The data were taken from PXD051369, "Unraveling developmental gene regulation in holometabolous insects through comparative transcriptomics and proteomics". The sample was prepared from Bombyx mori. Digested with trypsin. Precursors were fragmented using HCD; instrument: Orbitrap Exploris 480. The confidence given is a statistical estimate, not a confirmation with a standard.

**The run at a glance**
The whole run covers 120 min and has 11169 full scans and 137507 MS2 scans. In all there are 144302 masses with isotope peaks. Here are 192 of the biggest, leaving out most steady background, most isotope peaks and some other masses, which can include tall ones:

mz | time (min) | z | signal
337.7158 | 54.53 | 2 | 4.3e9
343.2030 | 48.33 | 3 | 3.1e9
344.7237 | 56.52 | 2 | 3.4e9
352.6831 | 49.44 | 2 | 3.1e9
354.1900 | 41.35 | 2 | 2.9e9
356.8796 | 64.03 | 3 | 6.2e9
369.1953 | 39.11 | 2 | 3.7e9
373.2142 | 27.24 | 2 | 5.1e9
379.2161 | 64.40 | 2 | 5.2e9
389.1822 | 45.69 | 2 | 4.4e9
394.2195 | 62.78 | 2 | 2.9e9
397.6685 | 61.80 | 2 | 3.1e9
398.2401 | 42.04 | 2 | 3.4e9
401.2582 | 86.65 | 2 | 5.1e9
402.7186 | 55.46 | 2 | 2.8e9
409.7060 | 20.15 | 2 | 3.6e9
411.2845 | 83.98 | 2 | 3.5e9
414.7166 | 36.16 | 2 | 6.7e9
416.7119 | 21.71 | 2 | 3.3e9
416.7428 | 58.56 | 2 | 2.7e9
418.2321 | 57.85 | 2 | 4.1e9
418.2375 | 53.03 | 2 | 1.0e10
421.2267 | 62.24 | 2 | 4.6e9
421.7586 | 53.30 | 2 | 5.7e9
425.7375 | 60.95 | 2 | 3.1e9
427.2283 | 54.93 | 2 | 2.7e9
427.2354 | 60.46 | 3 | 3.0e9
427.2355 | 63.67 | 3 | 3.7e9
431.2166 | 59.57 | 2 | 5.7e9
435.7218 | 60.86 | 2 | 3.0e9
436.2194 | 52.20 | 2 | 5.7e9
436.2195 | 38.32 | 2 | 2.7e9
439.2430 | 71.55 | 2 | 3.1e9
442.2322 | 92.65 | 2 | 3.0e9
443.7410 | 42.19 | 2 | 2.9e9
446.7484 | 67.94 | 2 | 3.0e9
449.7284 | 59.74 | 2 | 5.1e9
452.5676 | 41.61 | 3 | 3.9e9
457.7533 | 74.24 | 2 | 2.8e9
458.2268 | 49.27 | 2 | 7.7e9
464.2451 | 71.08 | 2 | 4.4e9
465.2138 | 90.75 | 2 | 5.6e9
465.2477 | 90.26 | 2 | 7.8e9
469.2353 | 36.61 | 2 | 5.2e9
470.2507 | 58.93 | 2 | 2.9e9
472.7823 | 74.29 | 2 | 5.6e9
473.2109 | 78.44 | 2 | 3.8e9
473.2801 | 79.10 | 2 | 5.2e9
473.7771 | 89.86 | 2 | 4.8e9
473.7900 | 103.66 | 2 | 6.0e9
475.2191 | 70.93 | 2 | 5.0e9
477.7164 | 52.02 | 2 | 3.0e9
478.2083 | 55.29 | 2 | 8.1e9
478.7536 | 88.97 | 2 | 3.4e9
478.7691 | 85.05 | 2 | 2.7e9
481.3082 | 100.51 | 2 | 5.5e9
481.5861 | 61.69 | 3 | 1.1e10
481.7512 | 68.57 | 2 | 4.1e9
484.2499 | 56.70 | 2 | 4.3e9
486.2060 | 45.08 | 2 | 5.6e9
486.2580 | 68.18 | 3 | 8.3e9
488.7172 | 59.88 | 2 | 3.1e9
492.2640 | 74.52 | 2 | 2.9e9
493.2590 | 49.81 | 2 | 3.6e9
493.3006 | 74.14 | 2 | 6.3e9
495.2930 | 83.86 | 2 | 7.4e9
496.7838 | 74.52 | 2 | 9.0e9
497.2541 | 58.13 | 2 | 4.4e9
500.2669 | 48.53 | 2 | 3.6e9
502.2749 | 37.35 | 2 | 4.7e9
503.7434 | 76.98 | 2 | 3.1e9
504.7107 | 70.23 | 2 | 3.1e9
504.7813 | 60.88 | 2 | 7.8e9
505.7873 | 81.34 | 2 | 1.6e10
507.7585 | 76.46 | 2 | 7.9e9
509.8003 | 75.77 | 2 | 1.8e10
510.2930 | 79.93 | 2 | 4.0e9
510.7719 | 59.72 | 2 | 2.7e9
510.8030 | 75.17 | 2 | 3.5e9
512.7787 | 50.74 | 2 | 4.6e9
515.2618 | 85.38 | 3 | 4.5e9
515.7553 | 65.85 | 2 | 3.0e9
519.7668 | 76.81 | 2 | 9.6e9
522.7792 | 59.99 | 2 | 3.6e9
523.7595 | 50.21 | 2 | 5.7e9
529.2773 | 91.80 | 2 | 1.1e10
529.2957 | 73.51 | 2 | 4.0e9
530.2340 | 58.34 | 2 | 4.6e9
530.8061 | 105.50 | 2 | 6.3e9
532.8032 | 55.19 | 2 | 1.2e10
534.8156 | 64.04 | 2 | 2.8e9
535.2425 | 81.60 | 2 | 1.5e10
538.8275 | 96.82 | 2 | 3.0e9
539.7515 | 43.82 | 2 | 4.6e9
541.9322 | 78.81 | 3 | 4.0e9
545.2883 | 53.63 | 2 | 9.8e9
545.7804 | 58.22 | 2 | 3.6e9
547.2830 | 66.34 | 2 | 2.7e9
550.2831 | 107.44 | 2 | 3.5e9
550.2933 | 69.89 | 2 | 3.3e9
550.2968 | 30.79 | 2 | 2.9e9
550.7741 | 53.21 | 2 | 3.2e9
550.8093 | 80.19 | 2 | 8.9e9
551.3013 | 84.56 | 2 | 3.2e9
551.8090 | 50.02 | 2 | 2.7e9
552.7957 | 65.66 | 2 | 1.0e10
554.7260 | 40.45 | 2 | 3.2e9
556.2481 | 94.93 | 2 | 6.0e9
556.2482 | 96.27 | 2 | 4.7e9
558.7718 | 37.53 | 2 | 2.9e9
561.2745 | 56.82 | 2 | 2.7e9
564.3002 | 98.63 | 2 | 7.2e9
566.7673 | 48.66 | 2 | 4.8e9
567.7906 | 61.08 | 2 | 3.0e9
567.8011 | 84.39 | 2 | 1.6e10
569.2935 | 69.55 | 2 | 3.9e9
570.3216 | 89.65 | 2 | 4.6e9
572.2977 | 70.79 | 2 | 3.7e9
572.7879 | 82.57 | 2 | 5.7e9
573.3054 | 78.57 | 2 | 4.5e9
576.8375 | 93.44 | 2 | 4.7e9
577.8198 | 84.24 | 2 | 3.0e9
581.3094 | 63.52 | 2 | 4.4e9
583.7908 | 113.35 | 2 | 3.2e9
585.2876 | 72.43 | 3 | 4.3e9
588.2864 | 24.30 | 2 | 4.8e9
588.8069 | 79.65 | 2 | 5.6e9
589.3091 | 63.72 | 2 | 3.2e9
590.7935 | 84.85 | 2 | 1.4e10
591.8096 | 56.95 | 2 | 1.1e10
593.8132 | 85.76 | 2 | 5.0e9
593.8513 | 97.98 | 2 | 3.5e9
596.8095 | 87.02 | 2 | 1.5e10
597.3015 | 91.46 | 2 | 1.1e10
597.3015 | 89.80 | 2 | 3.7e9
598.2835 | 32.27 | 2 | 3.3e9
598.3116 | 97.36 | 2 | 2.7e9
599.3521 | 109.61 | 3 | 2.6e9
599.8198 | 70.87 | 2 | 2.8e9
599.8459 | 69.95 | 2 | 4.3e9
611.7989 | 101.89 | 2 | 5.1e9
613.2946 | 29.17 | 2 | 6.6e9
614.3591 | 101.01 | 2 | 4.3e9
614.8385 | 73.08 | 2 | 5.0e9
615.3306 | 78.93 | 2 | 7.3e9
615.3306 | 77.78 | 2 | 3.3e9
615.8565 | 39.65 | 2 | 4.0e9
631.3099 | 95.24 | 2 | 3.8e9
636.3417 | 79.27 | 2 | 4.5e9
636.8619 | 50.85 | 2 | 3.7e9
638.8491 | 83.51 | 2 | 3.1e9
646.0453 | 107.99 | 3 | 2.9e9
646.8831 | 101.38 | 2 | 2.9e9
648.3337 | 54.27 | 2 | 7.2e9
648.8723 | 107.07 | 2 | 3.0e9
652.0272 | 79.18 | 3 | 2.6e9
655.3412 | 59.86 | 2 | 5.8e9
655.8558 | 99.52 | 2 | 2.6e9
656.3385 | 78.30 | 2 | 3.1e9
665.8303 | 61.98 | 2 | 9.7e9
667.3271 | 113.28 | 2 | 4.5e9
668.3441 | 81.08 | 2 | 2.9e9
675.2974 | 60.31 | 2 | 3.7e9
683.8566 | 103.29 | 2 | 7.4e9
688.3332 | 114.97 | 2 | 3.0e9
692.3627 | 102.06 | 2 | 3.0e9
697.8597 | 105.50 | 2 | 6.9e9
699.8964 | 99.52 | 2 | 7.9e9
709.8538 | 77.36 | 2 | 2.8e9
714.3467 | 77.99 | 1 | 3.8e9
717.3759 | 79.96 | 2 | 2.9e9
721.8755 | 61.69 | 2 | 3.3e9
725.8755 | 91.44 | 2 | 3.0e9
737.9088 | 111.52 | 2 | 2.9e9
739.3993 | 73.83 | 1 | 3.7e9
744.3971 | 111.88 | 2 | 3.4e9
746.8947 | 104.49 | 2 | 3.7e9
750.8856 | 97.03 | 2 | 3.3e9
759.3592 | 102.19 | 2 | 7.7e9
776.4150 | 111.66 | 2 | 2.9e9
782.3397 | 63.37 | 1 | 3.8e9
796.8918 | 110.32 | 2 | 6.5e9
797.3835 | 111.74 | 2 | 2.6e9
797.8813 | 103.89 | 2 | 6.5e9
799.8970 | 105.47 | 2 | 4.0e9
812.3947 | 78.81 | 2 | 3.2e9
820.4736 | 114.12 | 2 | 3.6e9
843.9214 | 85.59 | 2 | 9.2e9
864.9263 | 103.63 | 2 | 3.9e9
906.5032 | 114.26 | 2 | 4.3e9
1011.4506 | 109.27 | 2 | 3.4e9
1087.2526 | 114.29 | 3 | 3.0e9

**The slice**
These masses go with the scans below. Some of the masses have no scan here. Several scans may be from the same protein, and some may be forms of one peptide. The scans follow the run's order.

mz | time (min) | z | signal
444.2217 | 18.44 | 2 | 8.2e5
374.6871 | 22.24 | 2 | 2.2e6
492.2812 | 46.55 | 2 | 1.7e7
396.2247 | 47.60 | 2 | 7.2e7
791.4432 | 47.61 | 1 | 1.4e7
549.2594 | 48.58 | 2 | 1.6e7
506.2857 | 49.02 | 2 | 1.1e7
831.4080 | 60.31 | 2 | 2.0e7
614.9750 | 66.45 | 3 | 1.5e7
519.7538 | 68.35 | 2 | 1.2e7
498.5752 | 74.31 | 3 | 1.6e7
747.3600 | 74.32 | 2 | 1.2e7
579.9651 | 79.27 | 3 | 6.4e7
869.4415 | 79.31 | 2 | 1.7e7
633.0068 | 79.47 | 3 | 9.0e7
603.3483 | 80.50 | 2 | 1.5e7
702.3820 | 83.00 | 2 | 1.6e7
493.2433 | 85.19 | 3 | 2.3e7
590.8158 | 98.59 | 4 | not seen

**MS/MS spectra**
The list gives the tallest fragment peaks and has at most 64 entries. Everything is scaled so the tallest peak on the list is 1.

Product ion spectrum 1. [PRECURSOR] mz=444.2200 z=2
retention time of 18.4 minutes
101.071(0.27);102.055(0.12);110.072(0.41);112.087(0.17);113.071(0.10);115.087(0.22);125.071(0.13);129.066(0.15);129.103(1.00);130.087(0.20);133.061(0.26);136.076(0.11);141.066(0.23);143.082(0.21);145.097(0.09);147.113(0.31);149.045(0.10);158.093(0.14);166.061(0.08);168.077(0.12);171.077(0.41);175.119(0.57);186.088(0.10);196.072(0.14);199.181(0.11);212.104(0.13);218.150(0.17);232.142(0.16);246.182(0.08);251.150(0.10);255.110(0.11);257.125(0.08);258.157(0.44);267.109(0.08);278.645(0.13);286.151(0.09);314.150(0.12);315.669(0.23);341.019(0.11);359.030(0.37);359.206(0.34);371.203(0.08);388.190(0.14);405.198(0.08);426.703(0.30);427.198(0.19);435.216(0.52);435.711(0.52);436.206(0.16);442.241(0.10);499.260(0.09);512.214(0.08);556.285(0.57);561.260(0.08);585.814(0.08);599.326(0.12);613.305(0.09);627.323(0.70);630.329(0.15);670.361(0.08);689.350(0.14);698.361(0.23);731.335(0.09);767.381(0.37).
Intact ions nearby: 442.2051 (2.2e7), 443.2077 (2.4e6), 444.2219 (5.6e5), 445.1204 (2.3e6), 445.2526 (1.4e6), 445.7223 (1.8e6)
Peptide call: unassigned

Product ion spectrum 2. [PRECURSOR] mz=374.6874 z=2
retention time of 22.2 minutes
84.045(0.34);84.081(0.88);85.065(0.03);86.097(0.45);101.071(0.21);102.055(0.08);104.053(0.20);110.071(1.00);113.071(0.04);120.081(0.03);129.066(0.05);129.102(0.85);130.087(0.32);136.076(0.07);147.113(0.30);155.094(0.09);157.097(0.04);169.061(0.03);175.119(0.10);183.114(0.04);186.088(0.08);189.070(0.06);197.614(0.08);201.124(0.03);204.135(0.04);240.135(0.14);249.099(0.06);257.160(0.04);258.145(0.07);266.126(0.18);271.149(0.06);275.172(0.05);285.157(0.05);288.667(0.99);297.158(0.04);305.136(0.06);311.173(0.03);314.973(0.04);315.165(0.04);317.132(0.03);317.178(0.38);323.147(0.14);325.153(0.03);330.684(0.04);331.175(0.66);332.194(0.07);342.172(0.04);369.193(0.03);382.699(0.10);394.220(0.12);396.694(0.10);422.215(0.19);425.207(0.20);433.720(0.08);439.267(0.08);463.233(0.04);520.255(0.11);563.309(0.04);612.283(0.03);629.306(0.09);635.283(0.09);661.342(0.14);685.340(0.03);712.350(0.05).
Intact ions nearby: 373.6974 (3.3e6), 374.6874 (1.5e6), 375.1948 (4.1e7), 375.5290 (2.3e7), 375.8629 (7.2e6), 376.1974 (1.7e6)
Peptide call: INDMAGK - low
Source protein: Prohibitin (693108, Q2F5N1), if the peptide is right
Fragment matches:
84.081,immonium K-NH3
86.097,immonium L/I
104.053,immonium M
129.102,y1-H2O
130.087,y1-NH3
147.113,y1
204.135,y2
257.160,y3-H2O
258.145,y3-NH3
275.172,y3
315.165,a3
325.153,b3-H2O
635.283,y6

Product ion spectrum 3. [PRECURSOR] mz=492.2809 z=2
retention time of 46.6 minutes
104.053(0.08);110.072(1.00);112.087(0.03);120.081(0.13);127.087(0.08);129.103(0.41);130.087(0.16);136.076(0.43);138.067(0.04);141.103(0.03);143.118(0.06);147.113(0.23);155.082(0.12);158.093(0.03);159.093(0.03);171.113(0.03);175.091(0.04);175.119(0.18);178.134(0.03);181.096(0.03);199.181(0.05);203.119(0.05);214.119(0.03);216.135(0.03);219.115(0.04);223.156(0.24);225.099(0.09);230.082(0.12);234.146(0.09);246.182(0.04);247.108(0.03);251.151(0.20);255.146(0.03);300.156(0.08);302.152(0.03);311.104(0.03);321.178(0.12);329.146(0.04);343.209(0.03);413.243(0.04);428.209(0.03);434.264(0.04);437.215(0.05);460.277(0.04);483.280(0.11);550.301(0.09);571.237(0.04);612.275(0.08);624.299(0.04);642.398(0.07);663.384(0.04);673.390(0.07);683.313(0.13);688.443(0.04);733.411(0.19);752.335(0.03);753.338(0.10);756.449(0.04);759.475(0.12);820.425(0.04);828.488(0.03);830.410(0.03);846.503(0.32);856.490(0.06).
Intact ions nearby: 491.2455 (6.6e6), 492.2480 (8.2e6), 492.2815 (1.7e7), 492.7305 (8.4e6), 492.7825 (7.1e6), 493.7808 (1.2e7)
Peptide call: HLGELLSSK - very high
Source protein: C14orf124 protein (733038, Q1HPI3)
Fragment matches:
110.072,immonium H
129.103,y1-H2O
130.087,y1-NH3
143.118,internal LG-CO
147.113,y1
171.113,internal LG
216.135,y2-H2O
223.156,a2
234.146,y2
251.151,b2
300.156,internal LGE
321.178,y3
413.243,internal LGEL
434.264,y4
437.215,b4
483.280,prec-H2O²⁺
550.301,b5
663.384,b6
733.411,y7
828.488,y8-H2O
846.503,y8

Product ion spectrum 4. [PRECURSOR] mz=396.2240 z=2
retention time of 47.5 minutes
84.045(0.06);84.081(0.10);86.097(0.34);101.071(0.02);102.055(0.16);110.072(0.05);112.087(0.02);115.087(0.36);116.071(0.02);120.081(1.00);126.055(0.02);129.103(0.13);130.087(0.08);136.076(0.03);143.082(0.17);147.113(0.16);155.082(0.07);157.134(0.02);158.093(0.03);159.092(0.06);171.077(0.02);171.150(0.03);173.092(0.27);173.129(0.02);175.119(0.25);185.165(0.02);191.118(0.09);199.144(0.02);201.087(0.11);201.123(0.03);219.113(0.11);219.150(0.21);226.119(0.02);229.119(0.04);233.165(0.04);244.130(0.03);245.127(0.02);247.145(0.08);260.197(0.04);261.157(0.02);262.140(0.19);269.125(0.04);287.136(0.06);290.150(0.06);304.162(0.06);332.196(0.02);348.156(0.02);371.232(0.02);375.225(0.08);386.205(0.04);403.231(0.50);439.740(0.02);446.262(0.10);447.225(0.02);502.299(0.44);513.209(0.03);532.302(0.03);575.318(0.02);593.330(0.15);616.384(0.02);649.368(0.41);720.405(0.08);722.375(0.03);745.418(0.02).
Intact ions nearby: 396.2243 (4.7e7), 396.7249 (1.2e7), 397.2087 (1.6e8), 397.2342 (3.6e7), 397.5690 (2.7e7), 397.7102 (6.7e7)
Peptide call: AAFVVER - very high
Source protein: Prohibitin (693108, Q2F5N1)
Fragment matches:
84.045,immonium E-H2O
102.055,immonium E
112.087,immonium R-NH3
115.087,a2
120.081,immonium F
143.082,b2
158.093,y1-NH3
171.150,internal VV-CO
175.119,y1
191.118,internal AF-CO
199.144,internal VV
201.123,internal VE-CO
219.113,internal AF
219.150,internal FV-CO
229.119,internal VE
247.145,internal FV
287.136,y2-NH3
290.150,b3
304.162,y2
386.205,y3-NH3
403.231,y3
502.299,y4
649.368,y5
720.405,y6

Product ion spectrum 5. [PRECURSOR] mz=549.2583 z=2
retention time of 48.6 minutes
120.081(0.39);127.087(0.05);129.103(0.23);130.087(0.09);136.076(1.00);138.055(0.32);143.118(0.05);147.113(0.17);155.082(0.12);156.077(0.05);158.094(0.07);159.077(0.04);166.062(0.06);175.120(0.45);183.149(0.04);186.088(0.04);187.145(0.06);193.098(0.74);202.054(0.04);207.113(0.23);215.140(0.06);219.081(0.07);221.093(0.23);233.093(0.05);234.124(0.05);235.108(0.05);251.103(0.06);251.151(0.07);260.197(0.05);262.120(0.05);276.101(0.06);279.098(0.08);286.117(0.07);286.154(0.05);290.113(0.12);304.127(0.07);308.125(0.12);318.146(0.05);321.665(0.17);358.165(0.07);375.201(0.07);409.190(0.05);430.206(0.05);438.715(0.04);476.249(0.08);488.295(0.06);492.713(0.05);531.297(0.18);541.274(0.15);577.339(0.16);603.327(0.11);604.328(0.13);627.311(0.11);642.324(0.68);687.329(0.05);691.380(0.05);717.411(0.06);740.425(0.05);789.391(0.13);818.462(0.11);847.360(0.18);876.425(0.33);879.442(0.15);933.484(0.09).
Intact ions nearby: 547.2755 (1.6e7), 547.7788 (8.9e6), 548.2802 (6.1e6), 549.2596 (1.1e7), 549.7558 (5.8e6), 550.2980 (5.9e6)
Peptide call: AM[+15.9949]GMNPGYLK - very high
Source protein: Prohibitin (693108, Q2F5N1)
Fragment matches:
129.103,y1-H2O
130.087,y1-NH3
136.076,immonium Y
147.113,y1
155.082,b2-CH4SO
219.081,b2
260.197,y2
276.101,b3
577.339,y5
691.380,y6
879.442,y8

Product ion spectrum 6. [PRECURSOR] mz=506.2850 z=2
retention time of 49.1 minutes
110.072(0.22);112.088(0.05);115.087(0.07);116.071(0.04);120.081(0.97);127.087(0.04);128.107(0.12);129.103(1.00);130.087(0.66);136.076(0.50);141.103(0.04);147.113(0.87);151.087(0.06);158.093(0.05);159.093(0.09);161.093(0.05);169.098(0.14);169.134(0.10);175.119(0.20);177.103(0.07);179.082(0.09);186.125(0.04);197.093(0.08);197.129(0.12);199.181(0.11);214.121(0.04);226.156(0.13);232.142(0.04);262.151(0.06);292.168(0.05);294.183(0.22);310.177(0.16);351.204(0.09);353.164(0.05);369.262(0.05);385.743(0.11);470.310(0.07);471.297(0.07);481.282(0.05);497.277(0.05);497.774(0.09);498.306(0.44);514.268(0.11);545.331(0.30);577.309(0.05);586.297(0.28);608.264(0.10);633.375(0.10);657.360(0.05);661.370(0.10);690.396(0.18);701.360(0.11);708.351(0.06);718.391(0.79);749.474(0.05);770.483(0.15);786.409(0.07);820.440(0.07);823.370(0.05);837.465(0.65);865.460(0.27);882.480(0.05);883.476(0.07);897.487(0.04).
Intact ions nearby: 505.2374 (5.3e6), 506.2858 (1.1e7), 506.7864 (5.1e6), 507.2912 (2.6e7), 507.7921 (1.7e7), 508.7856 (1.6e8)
Peptide call: RVLEYGFK - very high
Source protein: C14orf124 protein (733038, Q1HPI3)
Fragment matches:
112.088,immonium R-NH3
120.081,immonium F
129.103,y1-H2O
130.087,y1-NH3
136.076,immonium Y
147.113,y1
294.183,y2
351.204,y3
369.262,b3
470.310,a4
481.282,b4-NH3
497.277,prec-H2O²⁺
497.774,prec-NH3²⁺
498.306,b4
514.268,y4
633.375,a5
661.370,b5
690.396,a6
701.360,b6-NH3
718.391,b6
837.465,a7
865.460,b7

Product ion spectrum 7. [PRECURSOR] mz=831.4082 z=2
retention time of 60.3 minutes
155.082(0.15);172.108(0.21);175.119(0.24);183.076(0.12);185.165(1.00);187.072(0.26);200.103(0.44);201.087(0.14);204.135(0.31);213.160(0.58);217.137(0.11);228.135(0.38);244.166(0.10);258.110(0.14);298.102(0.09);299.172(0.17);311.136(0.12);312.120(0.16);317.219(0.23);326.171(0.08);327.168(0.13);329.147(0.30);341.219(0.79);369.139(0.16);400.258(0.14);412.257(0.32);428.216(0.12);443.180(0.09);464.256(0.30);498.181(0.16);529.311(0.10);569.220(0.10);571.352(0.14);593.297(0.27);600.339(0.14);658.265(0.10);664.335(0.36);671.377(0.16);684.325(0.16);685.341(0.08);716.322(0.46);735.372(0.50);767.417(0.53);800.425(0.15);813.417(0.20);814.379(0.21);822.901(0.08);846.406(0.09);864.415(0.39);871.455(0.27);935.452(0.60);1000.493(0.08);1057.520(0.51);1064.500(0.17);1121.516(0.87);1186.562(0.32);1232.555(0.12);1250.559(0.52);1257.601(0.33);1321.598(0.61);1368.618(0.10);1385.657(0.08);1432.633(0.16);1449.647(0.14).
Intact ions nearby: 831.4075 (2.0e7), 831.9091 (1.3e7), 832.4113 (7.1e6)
Peptide call: IVQAEGEAEAAEM[+15.9949]LGK - very high
Source protein: Prohibitin (693108, Q2F5N1)
Fragment matches:
172.108,internal QA-CO
183.076,internal AE-H2O
185.165,a2
187.072,internal EG
200.103,internal QA
201.087,internal AE
204.135,y2
213.160,b2
228.135,internal VQ
258.110,internal AEG
299.172,internal VQA
311.136,internal QAE-H2O
317.219,y3
329.147,internal QAE
341.219,b3
400.258,y4-CH4SO
412.257,b4
428.216,internal VQAE
464.256,y4
593.297,y5
600.339,y6-CH4SO
664.335,y6
671.377,y7-CH4SO
716.322,y14-H2O²⁺
735.372,y7
822.901,prec-NH3²⁺
846.406,y8-H2O
864.415,y8
871.455,y9-CH4SO
935.452,y9
1000.493,y10-CH4SO
1057.520,y11-CH4SO
1064.500,y10
1121.516,y11
1186.562,y12-CH4SO
1232.555,y12-H2O
1250.559,y12
1257.601,y13-CH4SO
1321.598,y13
1385.657,y14-CH4SO
1432.633,y14-NH3
1449.647,y14

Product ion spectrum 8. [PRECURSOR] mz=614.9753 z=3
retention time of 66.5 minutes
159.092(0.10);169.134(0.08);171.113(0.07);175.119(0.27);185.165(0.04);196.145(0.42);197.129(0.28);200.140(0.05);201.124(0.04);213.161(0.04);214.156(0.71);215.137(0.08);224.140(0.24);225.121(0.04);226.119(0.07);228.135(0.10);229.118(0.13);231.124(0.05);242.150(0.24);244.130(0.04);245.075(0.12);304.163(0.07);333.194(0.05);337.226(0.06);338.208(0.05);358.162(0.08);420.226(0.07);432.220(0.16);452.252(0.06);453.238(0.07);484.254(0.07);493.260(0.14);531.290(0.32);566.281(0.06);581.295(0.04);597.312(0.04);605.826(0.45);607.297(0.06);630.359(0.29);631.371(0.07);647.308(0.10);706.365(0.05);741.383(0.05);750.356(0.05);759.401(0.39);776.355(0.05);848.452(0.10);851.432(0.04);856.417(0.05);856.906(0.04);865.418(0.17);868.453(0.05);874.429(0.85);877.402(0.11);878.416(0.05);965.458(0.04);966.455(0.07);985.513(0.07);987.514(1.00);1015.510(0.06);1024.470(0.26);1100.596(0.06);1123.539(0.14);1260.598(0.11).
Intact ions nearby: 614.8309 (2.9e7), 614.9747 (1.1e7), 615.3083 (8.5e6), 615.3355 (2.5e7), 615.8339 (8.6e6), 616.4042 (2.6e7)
Peptide call: IGGVQQHVFTEGMHFR - very high
Source protein: Prohibitin (693108, Q2F5N1)
Fragment matches:
171.113,b2
175.119,y1
200.140,a3
228.135,b3
647.308,y5
776.355,y6
856.417,y15-H2O²⁺
856.906,y15-NH3²⁺
865.418,y15²⁺
877.402,y7
1024.470,y8
1123.539,y9
1260.598,y10
Likely interfering peptide: QIIDEVVQER, 2+, precursor 614.83. Ions: b2 242.150, y2 304.163, y3 432.220, y4 531.290, y5 630.359, y6 759.401, y7 874.429, y8 987.514, y9 1100.596

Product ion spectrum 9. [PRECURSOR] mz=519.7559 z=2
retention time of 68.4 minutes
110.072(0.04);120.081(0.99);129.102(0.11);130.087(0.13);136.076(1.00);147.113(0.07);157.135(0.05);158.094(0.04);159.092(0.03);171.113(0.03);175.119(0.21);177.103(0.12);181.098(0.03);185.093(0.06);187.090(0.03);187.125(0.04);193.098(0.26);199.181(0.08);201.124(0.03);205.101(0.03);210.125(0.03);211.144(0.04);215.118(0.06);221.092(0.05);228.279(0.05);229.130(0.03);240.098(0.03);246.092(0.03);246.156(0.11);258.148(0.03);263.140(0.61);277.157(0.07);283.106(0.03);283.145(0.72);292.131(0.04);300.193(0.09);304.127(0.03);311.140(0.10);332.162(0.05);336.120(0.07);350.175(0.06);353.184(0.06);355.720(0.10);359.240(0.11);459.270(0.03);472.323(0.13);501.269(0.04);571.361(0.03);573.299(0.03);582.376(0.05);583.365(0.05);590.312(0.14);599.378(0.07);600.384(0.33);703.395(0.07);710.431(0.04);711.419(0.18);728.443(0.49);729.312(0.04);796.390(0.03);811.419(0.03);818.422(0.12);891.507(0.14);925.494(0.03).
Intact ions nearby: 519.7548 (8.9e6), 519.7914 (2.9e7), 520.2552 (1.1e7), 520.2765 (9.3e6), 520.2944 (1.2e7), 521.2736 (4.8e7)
Peptide call: GYDIMNVAR - very high
Source protein: C14orf124 protein (733038, Q1HPI3)
Fragment matches:
136.076,immonium Y
158.094,y1-NH3
175.119,y1
193.098,a2
221.092,b2
229.130,y2-NH3
246.156,y2
336.120,b3
459.270,y4
590.312,y5
703.395,y6
818.422,y7

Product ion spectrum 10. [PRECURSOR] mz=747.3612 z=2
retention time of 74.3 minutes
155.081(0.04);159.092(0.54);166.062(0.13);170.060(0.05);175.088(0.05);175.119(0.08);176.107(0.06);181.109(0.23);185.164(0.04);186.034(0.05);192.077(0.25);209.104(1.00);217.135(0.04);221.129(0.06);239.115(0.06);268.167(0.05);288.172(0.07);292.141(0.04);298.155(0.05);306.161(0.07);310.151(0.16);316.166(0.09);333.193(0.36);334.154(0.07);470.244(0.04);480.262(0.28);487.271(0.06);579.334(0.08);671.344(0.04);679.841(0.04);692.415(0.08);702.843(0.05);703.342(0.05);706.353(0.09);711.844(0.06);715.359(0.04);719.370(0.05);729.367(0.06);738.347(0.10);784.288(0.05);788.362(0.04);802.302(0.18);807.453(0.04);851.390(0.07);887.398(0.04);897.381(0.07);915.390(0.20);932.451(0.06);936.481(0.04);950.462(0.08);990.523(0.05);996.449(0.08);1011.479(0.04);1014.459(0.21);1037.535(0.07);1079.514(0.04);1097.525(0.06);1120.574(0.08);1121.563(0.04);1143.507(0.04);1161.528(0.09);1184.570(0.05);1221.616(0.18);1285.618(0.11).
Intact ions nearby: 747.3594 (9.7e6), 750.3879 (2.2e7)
Peptide call: AHTM[+15.9949]TEDIVFWK - very high
Source protein: Clathrin heavy chain (100233163, A0A8R2GAS2)
Fragment matches:
159.092,immonium W
181.109,a2
209.104,b2
239.115,internal HT
292.141,b3-H2O
306.161,internal FW-CO
310.151,b3
316.166,y2-NH3
333.193,y2
334.154,internal FW
480.262,y3
579.334,y4
679.841,y11-CH4SO²⁺
692.415,y5
702.843,y11-H2O²⁺
703.342,y11-H2O²⁺+i
711.844,y11²⁺
715.359,prec-CH4SO²⁺
784.288,b7-H2O
802.302,b7
851.390,b8-CH4SO
887.398,a8
897.381,b8-H2O
915.390,b8
936.481,y7
950.462,b9-CH4SO
996.449,b9-H2O
1014.459,b9
1037.535,y8
1097.525,b10-CH4SO
1120.574,y9-CH4SO
1143.507,b10-H2O
1161.528,b10
1184.570,y9
1221.616,y10-CH4SO
1285.618,y10

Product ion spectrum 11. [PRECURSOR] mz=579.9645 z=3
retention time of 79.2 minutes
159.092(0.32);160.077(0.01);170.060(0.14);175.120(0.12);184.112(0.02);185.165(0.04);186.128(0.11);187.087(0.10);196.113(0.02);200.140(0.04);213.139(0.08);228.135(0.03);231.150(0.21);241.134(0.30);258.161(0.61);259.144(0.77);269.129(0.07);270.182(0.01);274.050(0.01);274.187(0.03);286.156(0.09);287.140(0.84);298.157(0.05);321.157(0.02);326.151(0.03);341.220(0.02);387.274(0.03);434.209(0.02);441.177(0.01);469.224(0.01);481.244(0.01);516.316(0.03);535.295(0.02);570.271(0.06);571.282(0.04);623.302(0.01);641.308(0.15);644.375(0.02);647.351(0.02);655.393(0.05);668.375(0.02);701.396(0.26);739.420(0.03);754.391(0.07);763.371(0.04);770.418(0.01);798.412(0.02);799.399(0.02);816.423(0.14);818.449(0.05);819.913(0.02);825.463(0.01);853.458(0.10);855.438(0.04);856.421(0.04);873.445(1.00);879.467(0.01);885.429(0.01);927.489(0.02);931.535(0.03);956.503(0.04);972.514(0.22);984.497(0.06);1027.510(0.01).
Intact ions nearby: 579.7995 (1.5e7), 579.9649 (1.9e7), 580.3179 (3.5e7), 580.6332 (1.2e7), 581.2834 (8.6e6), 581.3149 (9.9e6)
Peptide call: VLSRPDANMLATMYR - high
Source protein: Prohibitin (693108, Q2F5N1)
Fragment matches:
175.120,y1
185.165,a2
321.157,y5²⁺
434.209,y7-H2O²⁺
469.224,y3
570.271,y4
623.302,y5-H2O
641.308,y5
668.375,b6
739.420,b7
754.391,y6
763.371,y13²⁺
819.913,y14²⁺
825.463,a8
853.458,b8
885.429,y7
956.503,a9
984.497,b9

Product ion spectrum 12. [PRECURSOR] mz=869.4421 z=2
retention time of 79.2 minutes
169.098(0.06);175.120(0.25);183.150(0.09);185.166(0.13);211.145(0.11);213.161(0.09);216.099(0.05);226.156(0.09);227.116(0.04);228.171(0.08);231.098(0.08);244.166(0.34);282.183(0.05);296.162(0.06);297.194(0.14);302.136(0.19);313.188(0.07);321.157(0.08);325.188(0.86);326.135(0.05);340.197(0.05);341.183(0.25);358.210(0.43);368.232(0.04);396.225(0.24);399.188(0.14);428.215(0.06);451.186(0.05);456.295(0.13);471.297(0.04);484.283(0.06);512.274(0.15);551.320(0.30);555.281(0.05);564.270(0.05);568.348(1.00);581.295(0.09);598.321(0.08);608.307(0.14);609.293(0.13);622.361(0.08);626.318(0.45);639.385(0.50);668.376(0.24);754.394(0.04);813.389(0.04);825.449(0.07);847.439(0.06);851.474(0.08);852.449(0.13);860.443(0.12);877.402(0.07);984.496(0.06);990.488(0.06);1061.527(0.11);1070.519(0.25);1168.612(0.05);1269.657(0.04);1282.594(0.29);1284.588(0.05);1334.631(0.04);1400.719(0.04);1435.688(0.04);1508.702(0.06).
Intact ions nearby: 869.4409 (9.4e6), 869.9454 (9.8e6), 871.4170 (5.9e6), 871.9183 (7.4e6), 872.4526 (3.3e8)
Same neutral mass as scan 11, at another charge and at about the same time. Shared peaks include scan 11's b6, b9, y1 and y6.
Peptide call: VLSRPDANMLATMYR - very high
Source protein: Prohibitin (693108, Q2F5N1)
Fragment matches:
175.120,y1
185.166,a2
213.161,b2
282.183,b3-H2O
321.157,y2-NH3
456.295,b4
668.376,b6
754.394,y6
860.443,prec-H2O²⁺
984.496,b9
1070.519,y9
1168.612,b11
1269.657,b12
1282.594,y11
1400.719,b13
1508.702,y13-NH3

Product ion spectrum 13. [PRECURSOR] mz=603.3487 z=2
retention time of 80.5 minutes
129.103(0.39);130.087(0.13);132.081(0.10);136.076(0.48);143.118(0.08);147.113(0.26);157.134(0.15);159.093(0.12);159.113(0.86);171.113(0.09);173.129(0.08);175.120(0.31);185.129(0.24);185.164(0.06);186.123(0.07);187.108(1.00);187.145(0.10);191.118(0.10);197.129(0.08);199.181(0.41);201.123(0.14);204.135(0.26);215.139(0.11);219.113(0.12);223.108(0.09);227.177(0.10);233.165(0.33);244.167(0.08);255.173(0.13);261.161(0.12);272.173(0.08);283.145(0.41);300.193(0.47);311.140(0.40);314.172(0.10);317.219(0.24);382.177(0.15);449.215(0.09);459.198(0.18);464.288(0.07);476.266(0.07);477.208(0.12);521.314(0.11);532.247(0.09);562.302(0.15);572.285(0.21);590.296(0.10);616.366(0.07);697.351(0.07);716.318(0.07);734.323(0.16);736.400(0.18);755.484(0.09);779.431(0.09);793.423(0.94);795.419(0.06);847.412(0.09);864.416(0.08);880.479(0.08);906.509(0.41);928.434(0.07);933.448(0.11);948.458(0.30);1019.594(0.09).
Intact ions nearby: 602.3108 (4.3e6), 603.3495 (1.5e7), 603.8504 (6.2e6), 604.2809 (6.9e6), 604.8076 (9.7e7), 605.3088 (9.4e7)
Peptide call: SVIIGGGTGFIGK - very high
Source protein: C14orf124 protein (733038, Q1HPI3)
Fragment matches:
129.103,y1-H2O
130.087,y1-NH3
147.113,y1
159.113,a2
186.123,y2-H2O
187.108,b2
204.135,y2
300.193,b3
317.219,y3
464.288,y4
521.314,y5
736.400,y8
793.423,y9
906.509,y10
1019.594,y11

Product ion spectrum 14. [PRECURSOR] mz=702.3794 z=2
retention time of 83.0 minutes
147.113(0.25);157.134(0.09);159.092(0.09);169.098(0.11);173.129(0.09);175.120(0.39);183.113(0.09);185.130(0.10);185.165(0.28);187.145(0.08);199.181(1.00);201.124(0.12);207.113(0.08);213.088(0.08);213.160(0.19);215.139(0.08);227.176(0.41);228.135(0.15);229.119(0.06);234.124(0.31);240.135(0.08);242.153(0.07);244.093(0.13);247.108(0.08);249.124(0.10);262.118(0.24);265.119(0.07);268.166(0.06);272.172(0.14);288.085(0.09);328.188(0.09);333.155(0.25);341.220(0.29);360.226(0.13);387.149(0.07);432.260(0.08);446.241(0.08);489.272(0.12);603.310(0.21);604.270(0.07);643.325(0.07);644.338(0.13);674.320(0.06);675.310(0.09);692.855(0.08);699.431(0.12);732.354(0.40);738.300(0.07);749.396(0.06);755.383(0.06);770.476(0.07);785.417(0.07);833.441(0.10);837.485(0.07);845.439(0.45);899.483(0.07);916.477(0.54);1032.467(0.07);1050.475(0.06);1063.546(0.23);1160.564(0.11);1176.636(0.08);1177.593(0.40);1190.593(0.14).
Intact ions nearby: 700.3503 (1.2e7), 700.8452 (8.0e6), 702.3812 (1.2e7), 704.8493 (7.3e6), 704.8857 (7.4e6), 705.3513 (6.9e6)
Peptide call: LINFAIENENVK - very high
Source protein: C14orf124 protein (733038, Q1HPI3)
Fragment matches:
147.113,y1
157.134,internal AI-CO
185.130,internal AI
199.181,a2
227.176,b2
228.135,internal IN
234.124,internal NF-CO
244.093,internal EN
262.118,internal NF
333.155,internal NFA
341.220,b3
360.226,y3
446.241,internal INFA
489.272,y4
603.310,y5
732.354,y6
845.439,y7
916.477,y8
1063.546,y9
1160.564,y10-NH3
1177.593,y10

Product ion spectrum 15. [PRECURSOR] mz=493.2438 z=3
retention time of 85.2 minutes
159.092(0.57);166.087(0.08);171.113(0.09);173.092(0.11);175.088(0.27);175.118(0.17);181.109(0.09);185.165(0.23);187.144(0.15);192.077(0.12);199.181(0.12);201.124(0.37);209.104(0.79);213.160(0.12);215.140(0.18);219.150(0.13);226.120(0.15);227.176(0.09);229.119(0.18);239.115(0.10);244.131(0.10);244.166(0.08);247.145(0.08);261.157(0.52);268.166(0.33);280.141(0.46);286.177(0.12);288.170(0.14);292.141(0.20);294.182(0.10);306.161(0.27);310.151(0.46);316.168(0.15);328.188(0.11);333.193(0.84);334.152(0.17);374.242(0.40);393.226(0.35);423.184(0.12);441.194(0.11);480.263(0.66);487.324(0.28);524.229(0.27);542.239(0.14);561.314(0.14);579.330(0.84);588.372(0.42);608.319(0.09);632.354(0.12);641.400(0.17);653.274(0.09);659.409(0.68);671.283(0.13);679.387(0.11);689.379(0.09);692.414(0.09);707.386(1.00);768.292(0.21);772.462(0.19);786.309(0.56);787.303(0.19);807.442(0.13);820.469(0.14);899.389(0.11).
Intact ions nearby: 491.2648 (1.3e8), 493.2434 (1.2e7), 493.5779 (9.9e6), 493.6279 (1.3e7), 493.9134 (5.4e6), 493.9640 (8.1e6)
Relative to scan 10, this peptide measures about 16.00 Da lighter. The peaks in common include that scan's b2, b3, y2, y3, y4 and y5. Shifted by that mass: scan 10's b7 to 786.309, b8 to 899.389.
Peptide call: AHTMTEDIVFWK - very high
Source protein: Clathrin heavy chain (100233163, A0A8R2GAS2)
Fragment matches:
159.092,immonium W
181.109,a2
185.165,internal IV-CO
201.124,internal DI-CO
209.104,b2
213.160,internal IV
219.150,internal VF-CO
229.119,internal DI
239.115,internal HT
247.145,internal VF
292.141,b3-H2O
310.151,b3
316.168,y2-NH3
328.188,internal DIV
333.193,y2
423.184,b4-H2O
441.194,b4
480.263,y3
524.229,b5-H2O
542.239,b5
579.330,y4
653.274,b6-H2O
671.283,b6
692.414,y5
768.292,b7-H2O
786.309,b7
807.442,y6
899.389,b8
Likely interfering peptide: AAHLVSAGIATLLNK, 3+, precursor 493.63. Ions: y2 261.157, b3 280.141, y3 374.242, b4 393.226, y4 487.324, y5 588.372, y6 659.409, b8 707.386, b9 820.469

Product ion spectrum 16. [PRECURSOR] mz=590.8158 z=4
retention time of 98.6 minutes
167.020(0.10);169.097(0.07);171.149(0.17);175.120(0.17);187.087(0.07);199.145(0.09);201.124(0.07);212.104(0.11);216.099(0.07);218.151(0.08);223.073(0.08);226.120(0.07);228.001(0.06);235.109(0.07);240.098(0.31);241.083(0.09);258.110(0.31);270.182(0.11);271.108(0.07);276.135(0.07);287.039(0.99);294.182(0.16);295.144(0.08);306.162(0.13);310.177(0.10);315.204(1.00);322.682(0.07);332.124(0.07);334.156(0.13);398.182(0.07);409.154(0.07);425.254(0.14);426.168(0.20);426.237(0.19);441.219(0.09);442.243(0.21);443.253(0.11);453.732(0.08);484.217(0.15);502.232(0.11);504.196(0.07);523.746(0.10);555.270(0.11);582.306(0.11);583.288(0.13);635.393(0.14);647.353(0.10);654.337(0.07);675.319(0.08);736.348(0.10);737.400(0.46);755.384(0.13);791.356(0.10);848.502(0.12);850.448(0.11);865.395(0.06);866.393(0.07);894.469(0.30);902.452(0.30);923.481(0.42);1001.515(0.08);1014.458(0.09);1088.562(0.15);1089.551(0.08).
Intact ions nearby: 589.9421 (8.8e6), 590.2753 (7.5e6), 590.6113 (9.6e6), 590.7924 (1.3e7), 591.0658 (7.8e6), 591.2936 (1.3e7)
Peptide call: VVAVVGAAAYGVSQSVFTVEGGHR - high
Source protein: Prohibitin (693108, Q2F5N1)
Fragment matches:
171.149,a2
175.120,y1
199.145,b2
270.182,b3
555.270,y5
654.337,y6
755.384,y7
902.452,y8
1001.515,y9
1088.562,y10
Likely interfering peptide: EQWFFQPAK, 2+, precursor 590.79. Ions: y2 218.151, b2 258.110, y3 315.204, y6 737.400, b6 866.393, y7 923.481

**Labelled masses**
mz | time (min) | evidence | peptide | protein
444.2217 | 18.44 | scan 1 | not assigned | -
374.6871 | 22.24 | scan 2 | INDMAGK (uncertain) | Prohibitin (Q2F5N1), if the peptide is right
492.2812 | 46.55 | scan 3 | HLGELLSSK | C14orf124 protein (Q1HPI3)
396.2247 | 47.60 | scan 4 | AAFVVER | Prohibitin (Q2F5N1)
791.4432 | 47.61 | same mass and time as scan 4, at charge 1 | AAFVVER | Prohibitin (Q2F5N1)
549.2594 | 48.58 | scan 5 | AM[+15.9949]GMNPGYLK | Prohibitin (Q2F5N1)
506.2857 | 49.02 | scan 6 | RVLEYGFK | C14orf124 protein (Q1HPI3)
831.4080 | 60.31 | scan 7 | IVQAEGEAEAAEM[+15.9949]LGK | Prohibitin (Q2F5N1)
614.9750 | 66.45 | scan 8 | IGGVQQHVFTEGMHFR | Prohibitin (Q2F5N1)
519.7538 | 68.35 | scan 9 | GYDIMNVAR | C14orf124 protein (Q1HPI3)
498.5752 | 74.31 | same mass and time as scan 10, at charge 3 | AHTM[+15.9949]TEDIVFWK | Clathrin heavy chain (A0A8R2GAS2)
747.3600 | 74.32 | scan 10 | AHTM[+15.9949]TEDIVFWK | Clathrin heavy chain (A0A8R2GAS2)
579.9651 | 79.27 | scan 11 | VLSRPDANMLATMYR | Prohibitin (Q2F5N1)
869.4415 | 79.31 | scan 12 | VLSRPDANMLATMYR | Prohibitin (Q2F5N1)
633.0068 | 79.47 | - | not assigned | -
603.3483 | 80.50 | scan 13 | SVIIGGGTGFIGK | C14orf124 protein (Q1HPI3)
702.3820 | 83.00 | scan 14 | LINFAIENENVK | C14orf124 protein (Q1HPI3)
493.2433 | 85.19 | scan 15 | AHTMTEDIVFWK | Clathrin heavy chain (A0A8R2GAS2)
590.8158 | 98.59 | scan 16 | VVAVVGAAAYGVSQSVFTVEGGHR | Prohibitin (Q2F5N1)

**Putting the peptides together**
- Scans 3, 6, 9, 13 and 14: 5 peptides of C14orf124 protein (733038, Q1HPI3). These scans cover residues 5-35, 204-215 and 274-281 of its 303 residues.
- Scans 4, 5, 7, 8, 11, 12 and 16: 6 peptides of Prohibitin (693108, Q2F5N1). These scans cover residues 27-50, 57-72, 109-123, 211-217 and 226-251 of its 299 residues. Scan 2 may belong here too.